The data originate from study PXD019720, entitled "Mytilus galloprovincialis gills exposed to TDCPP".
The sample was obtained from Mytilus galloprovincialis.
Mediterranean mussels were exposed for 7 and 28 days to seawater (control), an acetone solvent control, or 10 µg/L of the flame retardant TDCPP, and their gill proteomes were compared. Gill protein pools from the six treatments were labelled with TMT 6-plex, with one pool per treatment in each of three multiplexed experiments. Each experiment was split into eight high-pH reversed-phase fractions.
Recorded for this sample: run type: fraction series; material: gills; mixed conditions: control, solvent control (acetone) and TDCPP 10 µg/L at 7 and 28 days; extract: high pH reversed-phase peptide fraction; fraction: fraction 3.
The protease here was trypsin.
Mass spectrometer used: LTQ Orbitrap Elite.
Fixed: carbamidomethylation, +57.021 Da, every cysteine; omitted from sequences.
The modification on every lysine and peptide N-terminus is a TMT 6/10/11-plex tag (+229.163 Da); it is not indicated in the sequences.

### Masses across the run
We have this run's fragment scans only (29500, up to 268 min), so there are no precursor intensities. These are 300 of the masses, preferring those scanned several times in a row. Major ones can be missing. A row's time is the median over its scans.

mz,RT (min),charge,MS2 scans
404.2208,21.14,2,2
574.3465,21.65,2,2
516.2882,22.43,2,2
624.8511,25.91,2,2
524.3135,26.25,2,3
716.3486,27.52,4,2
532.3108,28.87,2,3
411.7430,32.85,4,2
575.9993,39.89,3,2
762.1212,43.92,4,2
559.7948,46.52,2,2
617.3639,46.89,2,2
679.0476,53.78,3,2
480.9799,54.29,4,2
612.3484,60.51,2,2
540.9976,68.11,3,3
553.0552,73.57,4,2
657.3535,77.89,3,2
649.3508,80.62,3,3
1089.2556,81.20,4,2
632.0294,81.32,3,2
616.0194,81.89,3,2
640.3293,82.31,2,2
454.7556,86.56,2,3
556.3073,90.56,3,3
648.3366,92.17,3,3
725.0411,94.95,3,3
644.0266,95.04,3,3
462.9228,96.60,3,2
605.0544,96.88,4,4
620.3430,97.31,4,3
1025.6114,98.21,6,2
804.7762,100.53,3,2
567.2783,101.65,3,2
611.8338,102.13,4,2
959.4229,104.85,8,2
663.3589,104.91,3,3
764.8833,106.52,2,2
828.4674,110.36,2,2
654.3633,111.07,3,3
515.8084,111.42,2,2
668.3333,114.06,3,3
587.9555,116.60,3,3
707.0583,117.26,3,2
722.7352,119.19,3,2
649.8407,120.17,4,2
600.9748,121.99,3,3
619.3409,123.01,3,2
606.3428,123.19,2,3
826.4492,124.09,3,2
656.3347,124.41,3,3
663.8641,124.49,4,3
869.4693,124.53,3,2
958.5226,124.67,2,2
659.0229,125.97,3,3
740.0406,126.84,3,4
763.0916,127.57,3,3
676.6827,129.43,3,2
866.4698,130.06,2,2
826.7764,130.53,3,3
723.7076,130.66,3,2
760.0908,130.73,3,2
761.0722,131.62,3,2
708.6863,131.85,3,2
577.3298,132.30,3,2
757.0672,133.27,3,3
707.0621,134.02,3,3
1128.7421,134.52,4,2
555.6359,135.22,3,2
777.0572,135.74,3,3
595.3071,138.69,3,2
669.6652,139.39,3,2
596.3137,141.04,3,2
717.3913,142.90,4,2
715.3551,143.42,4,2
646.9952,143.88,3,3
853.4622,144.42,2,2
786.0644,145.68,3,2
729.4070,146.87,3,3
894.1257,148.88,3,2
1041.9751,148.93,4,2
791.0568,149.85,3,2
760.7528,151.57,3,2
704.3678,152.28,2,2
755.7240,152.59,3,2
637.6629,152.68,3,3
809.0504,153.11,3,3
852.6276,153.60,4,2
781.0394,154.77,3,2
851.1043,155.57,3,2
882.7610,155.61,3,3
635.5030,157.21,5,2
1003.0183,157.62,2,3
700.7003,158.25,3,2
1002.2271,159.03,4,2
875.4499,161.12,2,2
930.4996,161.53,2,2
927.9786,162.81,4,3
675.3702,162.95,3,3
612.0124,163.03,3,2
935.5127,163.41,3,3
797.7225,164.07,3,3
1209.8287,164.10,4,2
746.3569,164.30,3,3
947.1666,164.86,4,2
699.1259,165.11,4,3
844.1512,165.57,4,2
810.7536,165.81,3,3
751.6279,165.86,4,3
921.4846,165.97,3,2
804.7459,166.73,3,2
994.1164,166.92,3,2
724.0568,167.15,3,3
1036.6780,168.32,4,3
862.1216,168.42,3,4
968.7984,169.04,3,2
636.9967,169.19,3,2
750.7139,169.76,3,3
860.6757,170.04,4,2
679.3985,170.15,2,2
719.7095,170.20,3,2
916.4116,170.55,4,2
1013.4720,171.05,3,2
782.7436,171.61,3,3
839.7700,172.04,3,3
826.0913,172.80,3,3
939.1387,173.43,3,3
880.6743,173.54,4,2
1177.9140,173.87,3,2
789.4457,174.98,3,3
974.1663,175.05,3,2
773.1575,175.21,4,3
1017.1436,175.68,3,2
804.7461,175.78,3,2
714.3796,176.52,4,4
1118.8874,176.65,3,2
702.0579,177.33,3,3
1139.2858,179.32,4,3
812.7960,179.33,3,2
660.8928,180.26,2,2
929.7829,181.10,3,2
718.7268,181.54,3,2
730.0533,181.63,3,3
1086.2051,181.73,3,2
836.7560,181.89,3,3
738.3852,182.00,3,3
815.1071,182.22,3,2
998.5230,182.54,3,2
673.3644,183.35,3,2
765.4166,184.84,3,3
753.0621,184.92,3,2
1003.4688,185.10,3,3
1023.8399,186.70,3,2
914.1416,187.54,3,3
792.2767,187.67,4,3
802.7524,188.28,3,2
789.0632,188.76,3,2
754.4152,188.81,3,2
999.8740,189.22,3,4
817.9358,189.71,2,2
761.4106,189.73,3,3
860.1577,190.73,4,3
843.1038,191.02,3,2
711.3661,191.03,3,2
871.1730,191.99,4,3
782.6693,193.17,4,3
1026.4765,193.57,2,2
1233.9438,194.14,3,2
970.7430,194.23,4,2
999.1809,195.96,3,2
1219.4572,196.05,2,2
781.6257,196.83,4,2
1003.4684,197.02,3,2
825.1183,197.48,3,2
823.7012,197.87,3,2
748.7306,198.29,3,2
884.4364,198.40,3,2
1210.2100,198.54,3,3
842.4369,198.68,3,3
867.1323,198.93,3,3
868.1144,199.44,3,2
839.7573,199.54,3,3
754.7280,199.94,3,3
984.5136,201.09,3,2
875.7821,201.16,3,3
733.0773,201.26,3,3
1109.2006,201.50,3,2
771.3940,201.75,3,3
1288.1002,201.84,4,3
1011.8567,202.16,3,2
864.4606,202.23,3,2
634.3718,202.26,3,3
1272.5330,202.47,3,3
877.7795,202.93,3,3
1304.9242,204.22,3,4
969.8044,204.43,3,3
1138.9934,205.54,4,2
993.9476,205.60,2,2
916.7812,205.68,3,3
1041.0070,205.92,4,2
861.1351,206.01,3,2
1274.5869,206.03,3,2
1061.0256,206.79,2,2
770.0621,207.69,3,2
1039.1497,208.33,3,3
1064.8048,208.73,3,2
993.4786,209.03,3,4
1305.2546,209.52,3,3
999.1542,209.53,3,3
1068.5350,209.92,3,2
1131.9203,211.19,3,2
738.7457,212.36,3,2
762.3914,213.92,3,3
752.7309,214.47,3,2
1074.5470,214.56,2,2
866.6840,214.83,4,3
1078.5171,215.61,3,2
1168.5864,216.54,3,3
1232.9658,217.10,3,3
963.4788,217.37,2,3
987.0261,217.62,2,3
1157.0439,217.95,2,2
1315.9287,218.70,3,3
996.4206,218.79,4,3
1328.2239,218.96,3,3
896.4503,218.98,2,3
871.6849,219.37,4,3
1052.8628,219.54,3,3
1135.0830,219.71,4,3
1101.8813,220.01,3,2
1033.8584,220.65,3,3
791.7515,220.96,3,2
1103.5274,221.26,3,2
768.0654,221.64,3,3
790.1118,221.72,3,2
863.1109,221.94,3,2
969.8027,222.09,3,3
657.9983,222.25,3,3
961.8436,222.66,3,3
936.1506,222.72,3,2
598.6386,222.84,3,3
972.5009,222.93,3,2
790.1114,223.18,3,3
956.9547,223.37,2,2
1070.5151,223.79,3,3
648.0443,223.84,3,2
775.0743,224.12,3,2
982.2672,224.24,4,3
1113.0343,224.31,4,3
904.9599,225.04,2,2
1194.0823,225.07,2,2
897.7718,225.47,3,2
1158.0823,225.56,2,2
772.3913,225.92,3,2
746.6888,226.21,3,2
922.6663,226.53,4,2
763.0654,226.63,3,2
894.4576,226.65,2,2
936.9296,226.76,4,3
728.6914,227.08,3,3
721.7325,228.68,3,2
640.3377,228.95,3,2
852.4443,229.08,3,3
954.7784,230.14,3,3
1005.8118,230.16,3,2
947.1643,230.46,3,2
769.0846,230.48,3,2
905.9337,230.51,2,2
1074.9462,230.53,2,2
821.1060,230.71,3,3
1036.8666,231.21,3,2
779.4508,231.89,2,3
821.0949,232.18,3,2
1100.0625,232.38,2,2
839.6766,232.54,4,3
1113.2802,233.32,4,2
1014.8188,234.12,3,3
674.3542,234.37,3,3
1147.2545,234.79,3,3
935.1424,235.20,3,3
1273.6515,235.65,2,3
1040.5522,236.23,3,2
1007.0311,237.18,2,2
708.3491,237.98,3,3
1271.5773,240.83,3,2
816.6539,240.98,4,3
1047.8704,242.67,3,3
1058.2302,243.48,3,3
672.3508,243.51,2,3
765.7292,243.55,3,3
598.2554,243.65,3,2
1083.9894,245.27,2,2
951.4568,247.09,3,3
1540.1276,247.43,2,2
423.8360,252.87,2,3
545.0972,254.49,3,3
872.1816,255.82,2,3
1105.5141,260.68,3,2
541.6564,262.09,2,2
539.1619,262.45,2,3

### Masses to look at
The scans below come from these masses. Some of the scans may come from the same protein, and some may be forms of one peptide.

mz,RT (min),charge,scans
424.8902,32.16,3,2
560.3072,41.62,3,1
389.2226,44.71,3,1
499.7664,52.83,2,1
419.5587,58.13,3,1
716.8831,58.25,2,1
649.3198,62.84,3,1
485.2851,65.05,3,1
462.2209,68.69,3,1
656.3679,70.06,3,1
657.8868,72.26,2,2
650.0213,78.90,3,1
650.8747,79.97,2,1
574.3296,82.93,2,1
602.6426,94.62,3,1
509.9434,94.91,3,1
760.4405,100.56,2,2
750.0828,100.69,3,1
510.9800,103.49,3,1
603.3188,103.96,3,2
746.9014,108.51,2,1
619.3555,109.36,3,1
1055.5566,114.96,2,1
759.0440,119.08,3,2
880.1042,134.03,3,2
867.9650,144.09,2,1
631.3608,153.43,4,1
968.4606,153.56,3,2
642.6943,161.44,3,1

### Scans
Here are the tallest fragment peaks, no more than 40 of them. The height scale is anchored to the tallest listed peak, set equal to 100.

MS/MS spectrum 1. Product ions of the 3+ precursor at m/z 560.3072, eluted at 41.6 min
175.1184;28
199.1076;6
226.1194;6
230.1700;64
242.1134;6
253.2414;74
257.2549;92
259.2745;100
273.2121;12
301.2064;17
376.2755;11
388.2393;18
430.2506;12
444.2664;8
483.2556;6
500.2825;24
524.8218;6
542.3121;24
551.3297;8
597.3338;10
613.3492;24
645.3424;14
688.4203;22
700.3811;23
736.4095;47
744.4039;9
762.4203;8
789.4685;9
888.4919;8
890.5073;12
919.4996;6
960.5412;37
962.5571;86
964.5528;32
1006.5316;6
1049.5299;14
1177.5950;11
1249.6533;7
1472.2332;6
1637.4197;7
Explained peaks: y1+ (175.1184), y4+ (500.2825), b1+ (301.2064), b2+ (388.2393), b4+ (542.3121), b5+ (613.3492), b6+ (700.3811), y4-NH3+ (483.2556), y6-NH3+ (736.4095), y9-NH3+ (1049.5299), y11-NH3+ (1177.5950), a1+ (273.2121), int PGA (226.1194), int SPG (242.1134), intact tag (230.1700)
ID: ASPGASPEPRPVER
Probability correct: 0.99
Other possibilities: n/a

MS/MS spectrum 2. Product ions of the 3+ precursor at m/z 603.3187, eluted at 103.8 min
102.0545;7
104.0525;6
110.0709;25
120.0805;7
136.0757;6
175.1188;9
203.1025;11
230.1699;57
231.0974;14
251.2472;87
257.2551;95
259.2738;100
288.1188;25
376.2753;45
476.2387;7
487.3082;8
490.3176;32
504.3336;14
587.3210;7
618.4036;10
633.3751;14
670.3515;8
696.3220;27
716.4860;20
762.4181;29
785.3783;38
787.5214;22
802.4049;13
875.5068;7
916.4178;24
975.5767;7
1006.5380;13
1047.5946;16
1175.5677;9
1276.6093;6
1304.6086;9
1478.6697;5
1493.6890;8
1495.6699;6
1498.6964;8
Explained peaks: y1+ (376.2753), y2+ (504.3336), y3+ (633.3751), y4+ (762.4181), y5+ (875.5068), y6+ (1006.5380), b4+ (802.4049), b7+ (1175.5677), b8+ (1304.6086), y2-NH3+ (487.3082), b3-NH3+ (670.3515), b4-NH3+ (785.3783), b5-NH3+ (916.4178), a8+ (1276.6093), Imm-E (102.0545), Imm-M (104.0525), intact tag (230.1699)
ID: WRDDMIEEQK
Probability correct: 0.99
Other possibilities: n/a

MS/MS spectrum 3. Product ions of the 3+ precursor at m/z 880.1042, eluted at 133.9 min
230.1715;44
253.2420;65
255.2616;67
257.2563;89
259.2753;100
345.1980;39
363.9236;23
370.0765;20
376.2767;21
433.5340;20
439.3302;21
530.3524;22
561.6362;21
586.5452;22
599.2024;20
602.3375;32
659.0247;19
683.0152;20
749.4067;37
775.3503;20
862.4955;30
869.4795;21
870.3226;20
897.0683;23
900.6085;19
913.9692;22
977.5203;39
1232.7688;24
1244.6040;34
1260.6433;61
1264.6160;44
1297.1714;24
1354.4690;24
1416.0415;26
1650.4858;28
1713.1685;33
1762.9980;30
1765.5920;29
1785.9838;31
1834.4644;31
Explained peaks: y1+ (376.2767), y9+ (1260.6433), b1+ (345.1980), b4+ (602.3375), b5+ (749.4067), b6+ (862.4955), b7+ (977.5203), b10+ (1264.6160), intact tag (230.1715)
ID: DLSGFIDGTENPADDDSRQK
Probability correct: 0.90
Other possibilities: n/a

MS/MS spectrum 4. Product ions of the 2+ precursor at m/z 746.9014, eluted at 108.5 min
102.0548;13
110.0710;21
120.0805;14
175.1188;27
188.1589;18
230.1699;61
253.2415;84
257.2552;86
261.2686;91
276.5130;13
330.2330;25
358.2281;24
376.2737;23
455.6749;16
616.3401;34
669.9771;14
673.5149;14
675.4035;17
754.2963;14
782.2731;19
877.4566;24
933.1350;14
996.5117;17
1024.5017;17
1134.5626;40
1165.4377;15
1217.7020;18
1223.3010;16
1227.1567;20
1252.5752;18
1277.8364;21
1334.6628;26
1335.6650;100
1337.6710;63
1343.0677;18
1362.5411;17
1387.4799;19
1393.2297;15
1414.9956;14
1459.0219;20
Explained peaks: y1+ (175.1188), y5+ (616.3401), b1+ (358.2281), b4+ (675.4035), b6+ (877.4566), b8+ (1134.5626), a1+ (330.2330), Imm-E (102.0548), Imm-F (120.0805), intact tag (230.1699)
ID: QLGFSDEQIAR
Probability correct: 0.99
Other possibilities: n/a

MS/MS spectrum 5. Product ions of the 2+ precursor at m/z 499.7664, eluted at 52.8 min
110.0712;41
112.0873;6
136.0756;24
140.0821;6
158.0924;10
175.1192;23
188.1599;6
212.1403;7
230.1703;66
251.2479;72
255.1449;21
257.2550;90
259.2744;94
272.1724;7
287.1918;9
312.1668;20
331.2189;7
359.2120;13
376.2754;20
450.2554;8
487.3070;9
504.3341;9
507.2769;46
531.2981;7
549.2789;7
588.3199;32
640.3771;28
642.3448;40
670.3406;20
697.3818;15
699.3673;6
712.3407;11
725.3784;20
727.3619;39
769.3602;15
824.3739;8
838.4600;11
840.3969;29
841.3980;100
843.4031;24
Explained peaks: y1+ (175.1192), y2+ (272.1724), y5+ (549.2789), y6+ (712.3407), b1+ (287.1918), b2+ (450.2554), b3+ (507.2769), b4+ (670.3406), b5+ (727.3619), y1-NH3+ (158.0924), y2-NH3+ (255.1449), y3-NH3+ (312.1668), a4+ (642.3448), a5+ (699.3673), Imm-R-NH3 (112.0873), Imm-Y (136.0756), intact tag (230.1703)
ID: GYGYGPR
Probability correct: 0.99
Other possibilities: n/a

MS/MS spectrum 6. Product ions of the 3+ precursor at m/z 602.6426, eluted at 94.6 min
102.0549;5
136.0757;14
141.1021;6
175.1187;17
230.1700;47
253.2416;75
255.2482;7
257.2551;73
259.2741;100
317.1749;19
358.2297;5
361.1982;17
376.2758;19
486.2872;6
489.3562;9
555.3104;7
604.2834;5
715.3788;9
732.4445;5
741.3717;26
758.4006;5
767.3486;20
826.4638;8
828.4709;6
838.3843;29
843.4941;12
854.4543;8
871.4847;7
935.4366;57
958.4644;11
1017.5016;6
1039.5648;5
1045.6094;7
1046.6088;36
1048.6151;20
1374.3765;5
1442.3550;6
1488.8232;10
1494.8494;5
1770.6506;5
Explained peaks: y1+ (175.1187), y2+ (361.1982), y4+ (604.2834), y5+ (767.3486), y6+ (838.3843), y7+ (935.4366), b5+ (758.4006), b6+ (871.4847), b8+ (1039.5648), b3-NH3+ (555.3104), b5-NH3+ (741.3717), b6-NH3+ (854.4543), a6+ (843.4941), Imm-E (102.0549), Imm-Y (136.0757), intact tag (230.1700)
ID: GREEGLPAYNEWR
Probability correct: 0.99
Other possibilities: n/a

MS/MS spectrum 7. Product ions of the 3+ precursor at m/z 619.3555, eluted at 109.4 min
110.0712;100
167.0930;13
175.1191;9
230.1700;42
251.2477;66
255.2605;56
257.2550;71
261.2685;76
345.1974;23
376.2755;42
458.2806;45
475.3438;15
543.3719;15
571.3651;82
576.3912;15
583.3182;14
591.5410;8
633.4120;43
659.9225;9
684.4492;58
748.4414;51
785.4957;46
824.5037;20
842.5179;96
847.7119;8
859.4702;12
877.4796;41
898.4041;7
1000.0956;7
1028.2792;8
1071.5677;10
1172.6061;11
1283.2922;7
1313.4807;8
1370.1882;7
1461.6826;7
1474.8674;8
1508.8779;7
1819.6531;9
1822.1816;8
Explained peaks: y1+ (376.2755), y2+ (475.3438), y3+ (576.3912), y4+ (633.4120), y5+ (748.4414), y6+ (877.4796), y8+ (1071.5677), y9+ (1172.6061), b1+ (345.1974), b2+ (458.2806), b3+ (571.3651), b4+ (684.4492), b5+ (785.4957), b6+ (842.5179), y6-H2O+ (859.4702), b6-H2O+ (824.5037), a3+ (543.3719), Imm-H (110.0712), intact tag (230.1700)
ID: DLLLTGHEDGTVK
Probability correct: 0.99
Other possibilities: n/a

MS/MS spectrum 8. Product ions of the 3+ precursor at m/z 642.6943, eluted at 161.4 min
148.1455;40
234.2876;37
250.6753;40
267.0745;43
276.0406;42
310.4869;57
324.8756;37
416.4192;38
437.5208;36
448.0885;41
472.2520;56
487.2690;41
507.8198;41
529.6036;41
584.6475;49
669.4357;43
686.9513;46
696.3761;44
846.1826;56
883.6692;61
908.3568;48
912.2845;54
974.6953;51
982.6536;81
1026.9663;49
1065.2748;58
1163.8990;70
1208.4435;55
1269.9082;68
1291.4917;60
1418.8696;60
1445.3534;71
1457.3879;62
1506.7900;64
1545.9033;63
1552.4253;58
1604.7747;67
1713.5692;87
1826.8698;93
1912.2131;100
Explained peaks: -
ID: unknown

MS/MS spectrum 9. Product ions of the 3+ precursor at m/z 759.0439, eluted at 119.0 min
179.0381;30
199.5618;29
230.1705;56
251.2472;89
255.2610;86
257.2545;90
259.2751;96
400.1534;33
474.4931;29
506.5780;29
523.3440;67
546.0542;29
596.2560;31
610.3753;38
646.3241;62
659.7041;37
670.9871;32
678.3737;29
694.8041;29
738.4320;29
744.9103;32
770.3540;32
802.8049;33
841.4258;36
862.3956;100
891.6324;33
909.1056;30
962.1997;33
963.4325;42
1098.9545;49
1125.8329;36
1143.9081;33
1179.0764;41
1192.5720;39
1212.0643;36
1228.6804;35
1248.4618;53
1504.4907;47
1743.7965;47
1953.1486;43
Explained peaks: y2+ (523.3440), y3+ (610.3753), y4+ (738.4320), b4+ (646.3241), b6+ (862.3956), intact tag (230.1705)
ID: ETADTDTAEQVM[Oxidation]QSFK
Probability correct: 0.90
Other possibilities: n/a

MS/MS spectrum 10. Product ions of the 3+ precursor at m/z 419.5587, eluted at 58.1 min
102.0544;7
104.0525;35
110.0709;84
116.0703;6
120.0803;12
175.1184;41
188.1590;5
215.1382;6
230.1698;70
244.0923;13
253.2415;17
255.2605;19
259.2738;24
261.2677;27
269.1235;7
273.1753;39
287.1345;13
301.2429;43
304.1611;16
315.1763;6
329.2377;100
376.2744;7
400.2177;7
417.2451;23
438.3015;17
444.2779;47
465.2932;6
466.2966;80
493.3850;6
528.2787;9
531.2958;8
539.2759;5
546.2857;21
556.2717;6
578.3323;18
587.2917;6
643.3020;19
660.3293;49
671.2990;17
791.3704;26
Explained peaks: y1+ (175.1184), y2+ (304.1611), y3+ (417.2451), y4+ (546.2857), y5+ (660.3293), y6+ (791.3704), b1+ (329.2377), b2+ (466.2966), y2-NH3+ (287.1345), y3-NH3+ (400.2177), y4-H2O+ (528.2787), y5-NH3+ (643.3020), a1+ (301.2429), a2+ (438.3015), int NE (244.0923), Imm-E (102.0544), Imm-M (104.0525), Imm-H (110.0709), intact tag (230.1698)
ID: VHMNELER
Probability correct: 0.99
Other possibilities: n/a

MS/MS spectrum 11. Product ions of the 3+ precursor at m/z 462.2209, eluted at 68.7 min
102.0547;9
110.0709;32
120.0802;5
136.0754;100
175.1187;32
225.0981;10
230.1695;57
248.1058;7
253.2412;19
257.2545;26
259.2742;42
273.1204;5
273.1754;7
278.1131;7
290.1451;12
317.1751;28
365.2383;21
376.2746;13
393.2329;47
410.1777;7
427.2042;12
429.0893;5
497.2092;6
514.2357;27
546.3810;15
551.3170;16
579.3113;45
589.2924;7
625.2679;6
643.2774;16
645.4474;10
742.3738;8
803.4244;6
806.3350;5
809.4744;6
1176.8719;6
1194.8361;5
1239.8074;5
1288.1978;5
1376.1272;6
Explained peaks: y1+ (175.1187), y2+ (290.1451), y3+ (427.2042), y4+ (514.2357), y5+ (643.2774), y6+ (806.3350), b1+ (393.2329), b2+ (579.3113), b3+ (742.3738), y2-NH3+ (273.1204), y3-NH3+ (410.1777), y4-NH3+ (497.2092), y5-H2O+ (625.2679), a1+ (365.2383), a2+ (551.3170), int SH (225.0981), Imm-E (102.0547), Imm-H (110.0709), Imm-Y (136.0754), intact tag (230.1695)
ID: YWYESHDR
Probability correct: 0.99
Other possibilities: n/a

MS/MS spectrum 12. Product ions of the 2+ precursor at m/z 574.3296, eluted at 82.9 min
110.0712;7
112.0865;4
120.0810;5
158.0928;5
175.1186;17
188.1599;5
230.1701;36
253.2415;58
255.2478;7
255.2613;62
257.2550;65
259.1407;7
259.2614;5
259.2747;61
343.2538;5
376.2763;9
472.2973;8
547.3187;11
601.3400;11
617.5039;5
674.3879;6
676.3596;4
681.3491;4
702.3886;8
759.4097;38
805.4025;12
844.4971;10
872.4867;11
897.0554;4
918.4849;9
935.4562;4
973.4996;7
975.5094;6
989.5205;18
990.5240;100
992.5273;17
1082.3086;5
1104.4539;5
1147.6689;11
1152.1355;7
Explained peaks: y1+ (175.1186), y5+ (547.3187), y6+ (676.3596), y7+ (805.4025), b1+ (343.2538), b2+ (472.2973), b3+ (601.3400), b4+ (702.3886), b5+ (759.4097), b6+ (872.4867), y1-NH3+ (158.0928), y2-NH3+ (259.1407), a4+ (674.3879), a6+ (844.4971), Imm-R-NH3 (112.0865), intact tag (230.1701)
ID: LEETGLTR
Probability correct: 0.99
Other possibilities: n/a

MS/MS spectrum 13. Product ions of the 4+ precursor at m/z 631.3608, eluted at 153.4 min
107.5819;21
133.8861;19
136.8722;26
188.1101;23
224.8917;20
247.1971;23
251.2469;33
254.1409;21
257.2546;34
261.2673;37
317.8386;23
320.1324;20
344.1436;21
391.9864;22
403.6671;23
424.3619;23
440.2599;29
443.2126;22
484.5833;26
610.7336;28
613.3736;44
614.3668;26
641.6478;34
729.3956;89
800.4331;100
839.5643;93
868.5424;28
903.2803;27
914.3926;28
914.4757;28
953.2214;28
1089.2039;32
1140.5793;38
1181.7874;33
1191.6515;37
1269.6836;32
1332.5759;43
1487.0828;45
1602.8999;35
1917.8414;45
Explained peaks: y5+ (839.5643), b4+ (614.3668), b5+ (729.3956), b6+ (800.4331), b7+ (914.4757), int VED (344.1436), int VEDV (443.2126)
ID: LAAEDANEVEDVVVPPLKR
Probability correct: 0.90
Other possibilities: n/a

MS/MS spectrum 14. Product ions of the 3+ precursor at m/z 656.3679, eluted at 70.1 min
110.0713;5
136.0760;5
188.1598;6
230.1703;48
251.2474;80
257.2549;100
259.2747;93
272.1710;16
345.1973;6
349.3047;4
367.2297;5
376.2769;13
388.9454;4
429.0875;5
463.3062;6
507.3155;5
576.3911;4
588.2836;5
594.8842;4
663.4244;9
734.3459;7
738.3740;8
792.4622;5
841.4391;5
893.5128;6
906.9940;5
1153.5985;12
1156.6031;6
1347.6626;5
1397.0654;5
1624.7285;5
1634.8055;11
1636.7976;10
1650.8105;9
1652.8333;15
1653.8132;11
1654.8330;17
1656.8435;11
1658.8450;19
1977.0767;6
Explained peaks: y1+ (376.2769), y2+ (463.3062), y3+ (576.3911), y4+ (663.4244), y5+ (792.4622), y6+ (893.5128), b1+ (345.1973), b3+ (588.2836), intact tag (230.1703)
ID: DNEEKTESLSK
Probability correct: 0.90
Other possibilities: n/a

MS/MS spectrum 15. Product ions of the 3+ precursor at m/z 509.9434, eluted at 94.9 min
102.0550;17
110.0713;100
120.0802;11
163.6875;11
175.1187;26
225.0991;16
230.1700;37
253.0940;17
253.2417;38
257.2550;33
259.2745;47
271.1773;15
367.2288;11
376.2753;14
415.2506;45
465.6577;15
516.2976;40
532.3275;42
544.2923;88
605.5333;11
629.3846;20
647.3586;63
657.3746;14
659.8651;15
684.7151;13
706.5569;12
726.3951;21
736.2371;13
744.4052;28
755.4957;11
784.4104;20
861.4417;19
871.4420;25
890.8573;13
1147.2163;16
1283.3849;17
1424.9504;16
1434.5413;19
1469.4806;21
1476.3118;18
Explained peaks: y1+ (175.1187), y4+ (532.3275), y5+ (647.3586), y6+ (784.4104), y7+ (871.4420), b2+ (415.2506), b3+ (544.2923), b4+ (657.3746), b5+ (744.4052), y2-NH3+ (271.1773), b5-H2O+ (726.3951), a3+ (516.2976), a4+ (629.3846), int SH (225.0991), int HD (253.0940), Imm-E (102.0550), Imm-H (110.0713), intact tag (230.1700)
ID: GQEISHDLMLR
Probability correct: 0.99
Other possibilities: n/a

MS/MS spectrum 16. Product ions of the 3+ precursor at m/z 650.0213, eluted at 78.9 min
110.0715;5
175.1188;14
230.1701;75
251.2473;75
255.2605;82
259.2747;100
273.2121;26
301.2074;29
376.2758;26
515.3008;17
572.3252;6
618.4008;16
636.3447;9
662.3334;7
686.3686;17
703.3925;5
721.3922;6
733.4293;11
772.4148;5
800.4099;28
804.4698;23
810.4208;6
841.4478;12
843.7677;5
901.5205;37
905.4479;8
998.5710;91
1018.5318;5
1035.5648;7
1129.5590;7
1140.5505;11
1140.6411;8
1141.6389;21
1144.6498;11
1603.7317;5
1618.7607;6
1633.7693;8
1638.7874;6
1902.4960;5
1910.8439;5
Explained peaks: y1+ (175.1188), y7+ (1035.5648), b3+ (515.3008), b4+ (572.3252), b5+ (686.3686), b6+ (800.4099), b9+ (1129.5590), y7-NH3+ (1018.5318), a6+ (772.4148), intact tag (230.1701)
ID: GLDGNNITDDTAKR
Probability correct: 0.90
Other possibilities: n/a

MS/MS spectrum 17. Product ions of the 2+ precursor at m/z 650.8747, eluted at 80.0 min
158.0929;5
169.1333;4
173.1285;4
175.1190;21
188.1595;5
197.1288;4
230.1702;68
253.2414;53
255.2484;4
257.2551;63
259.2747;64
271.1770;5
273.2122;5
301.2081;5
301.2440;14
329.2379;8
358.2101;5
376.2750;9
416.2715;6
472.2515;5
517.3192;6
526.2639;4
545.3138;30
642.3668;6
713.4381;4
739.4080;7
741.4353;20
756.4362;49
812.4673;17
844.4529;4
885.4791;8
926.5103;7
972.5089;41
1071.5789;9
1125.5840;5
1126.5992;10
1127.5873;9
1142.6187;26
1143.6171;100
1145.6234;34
Explained peaks: y1+ (175.1190), y7+ (756.4362), y8+ (885.4791), y9+ (972.5089), b1+ (329.2379), b2+ (416.2715), b3+ (545.3138), b4+ (642.3668), b5+ (741.4353), b6+ (812.4673), b7+ (926.5103), y1-NH3+ (158.0929), y2-NH3+ (271.1770), y3-NH3+ (358.2101), y4-NH3+ (472.2515), y7-NH3+ (739.4080), a1+ (301.2440), a3+ (517.3192), a5+ (713.4381), intact tag (230.1702)
ID: VSEPVANSLR
Probability correct: 0.99
Other possibilities: n/a

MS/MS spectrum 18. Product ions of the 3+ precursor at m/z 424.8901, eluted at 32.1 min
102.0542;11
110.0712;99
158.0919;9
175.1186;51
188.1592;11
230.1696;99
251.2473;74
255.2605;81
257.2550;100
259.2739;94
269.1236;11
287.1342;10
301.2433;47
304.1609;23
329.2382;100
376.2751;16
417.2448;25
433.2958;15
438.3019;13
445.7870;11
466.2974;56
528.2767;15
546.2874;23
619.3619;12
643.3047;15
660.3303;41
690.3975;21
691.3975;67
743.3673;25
Against scan 10, the neutral mass is about 15.99 Da heavier. Recurring here: that scan's b1+, b2+, y1+, y2+, y3+, y4+ and y5+.
Explained peaks: y1+ (175.1186), y2+ (304.1609), y3+ (417.2448), y4+ (546.2874), y5+ (660.3303), b1+ (329.2382), b2+ (466.2974), y1-NH3+ (158.0919), y2-NH3+ (287.1342), y4-H2O+ (528.2767), y5-NH3+ (643.3047), y6-CH4SO+ (743.3673), a1+ (301.2433), a2+ (438.3019), Imm-E (102.0542), Imm-H (110.0712), intact tag (230.1696)
ID: VHM[Oxidation]NELER
Probability correct: 0.99
Other possibilities: n/a

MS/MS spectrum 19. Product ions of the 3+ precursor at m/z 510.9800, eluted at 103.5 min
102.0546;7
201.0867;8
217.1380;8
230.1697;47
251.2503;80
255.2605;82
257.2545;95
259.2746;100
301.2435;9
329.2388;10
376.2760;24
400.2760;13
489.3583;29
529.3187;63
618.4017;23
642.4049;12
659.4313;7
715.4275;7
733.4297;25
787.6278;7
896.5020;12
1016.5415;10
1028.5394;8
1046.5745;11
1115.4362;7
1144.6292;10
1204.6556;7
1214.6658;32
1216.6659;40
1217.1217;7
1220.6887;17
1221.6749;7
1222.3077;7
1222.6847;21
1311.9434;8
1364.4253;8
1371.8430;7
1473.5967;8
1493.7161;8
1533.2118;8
Explained peaks: y1+ (376.2760), y2+ (489.3583), y3+ (618.4017), y4+ (733.4297), b1+ (329.2388), b2+ (400.2760), b3+ (529.3187), b4+ (642.4049), b6-NH3+ (896.5020), a1+ (301.2435), Imm-E (102.0546), intact tag (230.1697)
ID: VAELRDELK
Probability correct: 0.99
Other possibilities: n/a

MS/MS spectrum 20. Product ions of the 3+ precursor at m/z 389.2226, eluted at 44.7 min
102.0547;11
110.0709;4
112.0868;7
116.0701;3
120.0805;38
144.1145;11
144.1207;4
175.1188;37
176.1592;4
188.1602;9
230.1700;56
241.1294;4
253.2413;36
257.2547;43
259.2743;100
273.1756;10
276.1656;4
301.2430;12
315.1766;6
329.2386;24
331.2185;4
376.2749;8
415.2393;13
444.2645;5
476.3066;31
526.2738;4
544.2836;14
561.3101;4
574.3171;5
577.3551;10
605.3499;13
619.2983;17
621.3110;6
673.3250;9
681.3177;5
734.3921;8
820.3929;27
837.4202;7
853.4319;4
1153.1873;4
Explained peaks: y1+ (175.1188), y2+ (331.2185), y4+ (561.3101), y6+ (837.4202), b1+ (329.2386), b2+ (476.3066), b3+ (605.3499), b4+ (734.3921), y3-NH3+ (415.2393), y4-NH3+ (544.2836), y5-NH3+ (673.3250), y6-NH3+ (820.3929), a1+ (301.2430), a3+ (577.3551), Imm-E (102.0547), Imm-R-NH3 (112.0868), Imm-F (120.0805), intact tag (230.1700)
ID: VFEETRR
Probability correct: 0.99
Other possibilities: n/a

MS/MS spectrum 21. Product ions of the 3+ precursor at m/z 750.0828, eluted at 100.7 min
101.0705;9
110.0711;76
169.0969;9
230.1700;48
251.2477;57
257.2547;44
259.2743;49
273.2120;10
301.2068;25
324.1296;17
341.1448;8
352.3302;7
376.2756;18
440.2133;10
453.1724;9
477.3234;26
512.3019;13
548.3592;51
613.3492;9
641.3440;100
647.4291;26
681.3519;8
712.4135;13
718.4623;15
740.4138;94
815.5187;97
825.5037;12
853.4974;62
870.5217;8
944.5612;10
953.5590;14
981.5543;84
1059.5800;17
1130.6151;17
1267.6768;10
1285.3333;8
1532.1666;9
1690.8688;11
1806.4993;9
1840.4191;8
Explained peaks: y1+ (376.2756), y2+ (477.3234), y3+ (548.3592), y4+ (647.4291), y5+ (718.4623), y6+ (815.5187), y7+ (944.5612), y8+ (1059.5800), y9+ (1130.6151), y10+ (1267.6768), b1+ (301.2068), b3+ (512.3019), b4+ (641.3440), b5+ (740.4138), b6+ (853.4974), b7+ (981.5543), a1+ (273.2120), a4+ (613.3492), a5+ (712.4135), a6+ (825.5037), a7+ (953.5590), int PA (169.0969), int HAD (324.1296), int PNE (341.1448), int PNEV (440.2133), int HADE (453.1724), int PNEVLQ (681.3519), Imm-Q (101.0705), Imm-H (110.0711), intact tag (230.1700)
ID: APNEVLQHADEPAVATK
Probability correct: 0.99
Other possibilities: n/a

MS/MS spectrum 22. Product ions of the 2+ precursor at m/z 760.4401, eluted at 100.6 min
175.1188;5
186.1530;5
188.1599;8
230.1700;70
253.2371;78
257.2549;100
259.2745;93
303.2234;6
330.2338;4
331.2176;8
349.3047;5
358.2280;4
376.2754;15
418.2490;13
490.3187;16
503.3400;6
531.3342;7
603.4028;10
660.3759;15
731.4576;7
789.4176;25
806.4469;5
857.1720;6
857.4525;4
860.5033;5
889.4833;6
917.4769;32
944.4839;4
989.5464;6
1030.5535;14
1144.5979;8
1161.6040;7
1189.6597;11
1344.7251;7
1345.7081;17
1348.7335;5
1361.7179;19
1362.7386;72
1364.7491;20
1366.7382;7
Explained peaks: y1+ (376.2754), y2+ (490.3187), y3+ (603.4028), y4+ (731.4576), y5+ (860.5033), y6+ (989.5464), y8+ (1189.6597), b1+ (331.2176), b2+ (418.2490), b3+ (531.3342), b4+ (660.3759), b5+ (789.4176), b6+ (917.4769), b7+ (1030.5535), b8+ (1144.5979), a1+ (303.2234), a3+ (503.3400), a6+ (889.4833), intact tag (230.1700)
ID: TSLEEQLNK
Probability correct: 0.99
Other possibilities: n/a

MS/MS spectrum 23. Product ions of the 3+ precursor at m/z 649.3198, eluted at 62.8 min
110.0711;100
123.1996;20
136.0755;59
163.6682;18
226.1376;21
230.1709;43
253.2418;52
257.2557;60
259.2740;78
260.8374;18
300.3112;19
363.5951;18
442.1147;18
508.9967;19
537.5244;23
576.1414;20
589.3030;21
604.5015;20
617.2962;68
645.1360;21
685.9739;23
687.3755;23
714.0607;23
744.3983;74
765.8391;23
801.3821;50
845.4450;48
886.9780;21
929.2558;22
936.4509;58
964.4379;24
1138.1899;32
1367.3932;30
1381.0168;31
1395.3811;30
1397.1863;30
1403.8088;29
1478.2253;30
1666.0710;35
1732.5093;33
Explained peaks: y7+ (687.3755), y8+ (744.3983), y9+ (845.4450), b3+ (617.2962), b5+ (801.3821), b6+ (964.4379), a3+ (589.3030), a6+ (936.4509), Imm-H (110.0711), Imm-Y (136.0755), intact tag (230.1709)
ID: EEEPSYHTGPIGASSR
Probability correct: 0.90
Other possibilities: n/a

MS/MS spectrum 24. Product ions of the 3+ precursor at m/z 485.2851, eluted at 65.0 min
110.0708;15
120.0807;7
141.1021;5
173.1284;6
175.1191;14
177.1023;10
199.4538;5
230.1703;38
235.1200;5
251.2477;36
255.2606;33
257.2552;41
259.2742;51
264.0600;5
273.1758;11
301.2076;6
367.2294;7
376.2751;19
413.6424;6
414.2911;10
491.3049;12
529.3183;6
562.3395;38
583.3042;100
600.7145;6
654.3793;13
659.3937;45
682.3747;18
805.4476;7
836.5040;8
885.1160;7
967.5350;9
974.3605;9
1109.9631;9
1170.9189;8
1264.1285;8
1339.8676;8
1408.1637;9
Explained peaks: y1+ (376.2751), y2+ (491.3049), y3+ (562.3395), y4+ (659.3937), b1+ (367.2294), b3+ (583.3042), b4+ (682.3747), a4+ (654.3793), Imm-H (110.0708), intact tag (230.1703)
ID: HTDVIPADK
Probability correct: 0.99
Other possibilities: n/a

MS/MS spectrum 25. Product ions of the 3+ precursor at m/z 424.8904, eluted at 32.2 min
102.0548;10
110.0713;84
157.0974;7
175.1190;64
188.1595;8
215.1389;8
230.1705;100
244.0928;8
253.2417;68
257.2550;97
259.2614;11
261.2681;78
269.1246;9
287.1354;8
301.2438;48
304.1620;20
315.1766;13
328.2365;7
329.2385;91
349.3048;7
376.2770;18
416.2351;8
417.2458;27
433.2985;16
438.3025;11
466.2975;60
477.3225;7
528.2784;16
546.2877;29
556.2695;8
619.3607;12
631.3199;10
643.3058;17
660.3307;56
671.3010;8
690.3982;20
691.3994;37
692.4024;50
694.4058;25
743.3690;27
The same precursor as scan 18 and at about the same time. Shared peaks include scan 18's b1+, b2+, y1+, y2+, y3+, y4+ and y5+.
Explained peaks: y1+ (175.1190), y2+ (304.1620), y3+ (417.2458), y4+ (546.2877), y5+ (660.3307), b1+ (329.2385), b2+ (466.2975), y2-NH3+ (287.1354), y4-H2O+ (528.2784), y5-NH3+ (643.3058), y6-CH4SO+ (743.3690), a1+ (301.2438), a2+ (438.3025), int NE (244.0928), Imm-E (102.0548), Imm-H (110.0713), intact tag (230.1705)
ID: VHM[Oxidation]NELER
Probability correct: 0.99
Other possibilities: n/a

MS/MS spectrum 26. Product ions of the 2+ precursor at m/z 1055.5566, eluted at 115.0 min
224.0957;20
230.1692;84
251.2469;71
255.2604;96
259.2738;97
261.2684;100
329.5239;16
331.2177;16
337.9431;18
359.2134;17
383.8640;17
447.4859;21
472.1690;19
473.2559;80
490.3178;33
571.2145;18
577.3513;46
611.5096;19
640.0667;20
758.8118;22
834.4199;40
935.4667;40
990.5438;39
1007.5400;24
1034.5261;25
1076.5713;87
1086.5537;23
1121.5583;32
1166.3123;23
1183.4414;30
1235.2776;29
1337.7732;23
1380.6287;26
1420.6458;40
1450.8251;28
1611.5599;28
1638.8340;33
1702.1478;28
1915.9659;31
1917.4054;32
Explained peaks: y2+ (490.3178), y3+ (577.3513), y8+ (1076.5713), b1+ (359.2134), b2+ (473.2559), b5+ (834.4199), b6+ (935.4667), b7+ (1034.5261), b8+ (1121.5583), a1+ (331.2177), intact tag (230.1692)
ID: ENPYTTVSPSDISNK
Probability correct: 0.99
Other possibilities: n/a

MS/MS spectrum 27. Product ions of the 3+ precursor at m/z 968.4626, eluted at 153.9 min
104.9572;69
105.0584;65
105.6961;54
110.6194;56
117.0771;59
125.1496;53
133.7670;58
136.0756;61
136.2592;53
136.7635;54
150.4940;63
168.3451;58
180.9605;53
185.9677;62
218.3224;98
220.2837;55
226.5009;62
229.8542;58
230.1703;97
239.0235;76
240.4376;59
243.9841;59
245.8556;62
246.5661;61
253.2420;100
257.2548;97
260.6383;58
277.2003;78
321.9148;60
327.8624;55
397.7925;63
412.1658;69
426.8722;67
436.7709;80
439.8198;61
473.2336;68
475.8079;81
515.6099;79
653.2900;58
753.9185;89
Explained peaks: -
ID: unidentified

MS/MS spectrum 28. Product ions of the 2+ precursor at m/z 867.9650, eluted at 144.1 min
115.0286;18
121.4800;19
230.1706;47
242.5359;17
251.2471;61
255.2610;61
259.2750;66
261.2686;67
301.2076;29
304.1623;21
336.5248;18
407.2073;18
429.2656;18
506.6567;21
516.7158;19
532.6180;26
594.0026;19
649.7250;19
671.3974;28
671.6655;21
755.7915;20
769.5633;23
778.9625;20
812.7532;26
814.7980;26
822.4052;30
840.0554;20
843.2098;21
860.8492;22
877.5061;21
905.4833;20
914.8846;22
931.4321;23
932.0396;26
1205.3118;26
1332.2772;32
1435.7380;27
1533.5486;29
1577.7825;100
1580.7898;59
Explained peaks: y2+ (304.1623), b1+ (301.2076), b2+ (429.2656), b4+ (671.3974), b6+ (905.4833), y7-NH3++ (407.2073), intact tag (230.1706)
ID: AQLEFSNLVAEER
Probability correct: 0.60
Other possibilities: n/a

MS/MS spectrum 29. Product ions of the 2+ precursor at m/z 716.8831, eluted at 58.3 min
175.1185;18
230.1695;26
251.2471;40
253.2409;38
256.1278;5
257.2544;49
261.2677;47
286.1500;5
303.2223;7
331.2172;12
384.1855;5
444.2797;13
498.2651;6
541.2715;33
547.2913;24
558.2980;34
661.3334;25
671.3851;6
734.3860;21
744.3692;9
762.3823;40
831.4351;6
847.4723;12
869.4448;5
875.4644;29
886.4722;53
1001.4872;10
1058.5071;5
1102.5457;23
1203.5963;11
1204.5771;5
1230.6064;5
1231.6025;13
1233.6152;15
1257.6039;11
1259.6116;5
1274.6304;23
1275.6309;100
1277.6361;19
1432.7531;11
Explained peaks: y1+ (175.1185), y5+ (558.2980), y6+ (671.3851), y8+ (886.4722), y10+ (1102.5457), b1+ (331.2172), b3+ (547.2913), b4+ (661.3334), b5+ (762.3823), b6+ (875.4644), y2-NH3+ (286.1500), y5-NH3+ (541.2715), y8-NH3+ (869.4448), b5-H2O+ (744.3692), a1+ (303.2223), a5+ (734.3860), a6+ (847.4723), prec+ (1432.7531), int PGT (256.1278), int PGTQ (384.1855), intact tag (230.1695)
ID: TTDNTLPGTQR
Probability correct: 0.99
Other possibilities: n/a

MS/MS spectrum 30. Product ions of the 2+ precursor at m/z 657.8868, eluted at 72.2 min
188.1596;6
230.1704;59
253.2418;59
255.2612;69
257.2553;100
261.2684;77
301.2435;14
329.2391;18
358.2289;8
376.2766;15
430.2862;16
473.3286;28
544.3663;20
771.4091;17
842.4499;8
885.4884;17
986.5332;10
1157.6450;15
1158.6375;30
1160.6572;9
Explained peaks: y1+ (376.2766), y2+ (473.3286), y3+ (544.3663), y6+ (885.4884), y7+ (986.5332), b1+ (329.2391), b2+ (430.2862), b5+ (771.4091), b6+ (842.4499), a1+ (301.2435), intact tag (230.1704)
ID: VTPEDAPK
Probability correct: 0.99
Other possibilities: n/a

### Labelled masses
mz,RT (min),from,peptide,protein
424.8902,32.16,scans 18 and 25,VHM[Oxidation]NELER,Actinin alpha (A0A8B6H3U1)
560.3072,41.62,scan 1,ASPGASPEPRPVER,Lethal(2) giant larvae protein (A0A8B6C4P6)
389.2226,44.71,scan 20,VFEETRR,Peroxidase (A0A8B6GSJ9)
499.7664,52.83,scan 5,GYGYGPR,Epidermal growth factor receptor kinase substrate 8 (A0A8B6GL66)
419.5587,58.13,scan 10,VHMNELER,Actinin alpha (A0A8B6H3U1)
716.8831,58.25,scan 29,TTDNTLPGTQR,Actinin alpha (A0A8B6H3U1)
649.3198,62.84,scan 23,EEEPSYHTGPIGASSR,Epidermal growth factor receptor kinase substrate 8 (A0A8B6GL66)
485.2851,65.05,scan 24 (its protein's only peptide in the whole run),HTDVIPADK,Intraflagellar transport protein 172 (A0A8B6GRL5) (rests on one peptide)
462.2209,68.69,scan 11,YWYESHDR,Peroxidase (A0A8B6GSJ9)
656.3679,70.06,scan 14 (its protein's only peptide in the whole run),DNEEKTESLSK,PH domain-containing protein (A0A8B6G8F8) (rests on one peptide)
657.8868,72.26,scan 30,VTPEDAPK,Importin N-terminal domain-containing protein (A0A8B6EVV6)
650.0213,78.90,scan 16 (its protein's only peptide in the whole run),GLDGNNITDDTAKR,AAA+ ATPase domain-containing protein (A0A8B6BS76) (rests on one peptide)
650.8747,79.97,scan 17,VSEPVANSLR,Triosephosphate isomerase (A0A8B6BTY3)
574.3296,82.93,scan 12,LEETGLTR,Myosin VI (A0A8B6H0Z6)
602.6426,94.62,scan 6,GREEGLPAYNEWR,Peroxidase (A0A8B6GSJ9)
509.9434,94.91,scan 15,GQEISHDLMLR,Multifunctional protein CAD (A0A8B6FPV1)
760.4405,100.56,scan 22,TSLEEQLNK,Actinin alpha (A0A8B6H3U1)
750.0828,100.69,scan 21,APNEVLQHADEPAVATK,Myosin VI (A0A8B6H0Z6)
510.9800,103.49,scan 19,VAELRDELK,Heterogeneous nuclear ribonucleoprotein U-like protein 1 (A0A8B6GMB0)
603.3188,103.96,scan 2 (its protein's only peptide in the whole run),WRDDMIEEQK,Hypoxia up-regulated protein 1 (A0A8B6D5X1) (rests on one peptide)
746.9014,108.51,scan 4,QLGFSDEQIAR,Multifunctional protein CAD (A0A8B6FPV1)
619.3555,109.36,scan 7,DLLLTGHEDGTVK,Lethal(2) giant larvae protein (A0A8B6C4P6)
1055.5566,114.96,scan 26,ENPYTTVSPSDISNK,Actinin alpha (A0A8B6H3U1)
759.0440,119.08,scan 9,ETADTDTAEQVM[Oxidation]QSFK,Actinin alpha (A0A8B6H3U1)
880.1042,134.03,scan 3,DLSGFIDGTENPADDDSRQK,Dyp-type peroxidase C-terminal domain-containing protein (A0A8B6GYJ9)
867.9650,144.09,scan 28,AQLEFSNLVAEER (uncertain),"CAP-Gly domain-containing linker protein 1 (A0A8B6HH45), if the peptide is right"
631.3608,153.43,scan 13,LAAEDANEVEDVVVPPLKR,Myosin VI (A0A8B6H0Z6)
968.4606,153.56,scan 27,no label,-
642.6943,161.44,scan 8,no label,-

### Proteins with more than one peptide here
- Scans 1 and 7: 2 peptides of Lethal(2) giant larvae protein (MGAL_10B072131, A0A8B6C4P6). These scans cover residues 154-166 and 413-426 of its 789 residues.
- Scans 4 and 15: 2 peptides of Multifunctional protein CAD (MGAL_10B027327, A0A8B6FPV1). These scans cover residues 99-109 and 112-122 of its 1475 residues.
- Scans 5 and 23: 2 peptides of Epidermal growth factor receptor kinase substrate 8 (MGAL_10B049922, A0A8B6GL66). These scans cover residues 24-30 and 567-582 of its 759 residues.
- Scans 6, 11 and 20: 3 peptides of Peroxidase (MGAL_10B059459, A0A8B6GSJ9). These scans cover residues 291-297, 444-456 and 524-531 of its 611 residues.
- Scans 9, 10, 18, 22, 25, 26 and 29: 5 peptides of Actinin alpha (MGAL_10B074205, A0A8B6H3U1). These scans cover residues 111-121, 398-412, 471-479, 492-499 and 628-643 of its 701 residues.
- Scans 12, 13 and 21: 3 peptides of Myosin VI (MGAL_10B023042, A0A8B6H0Z6). These scans cover residues 1028-1046, 1118-1134 and 1208-1215 of its 1258 residues.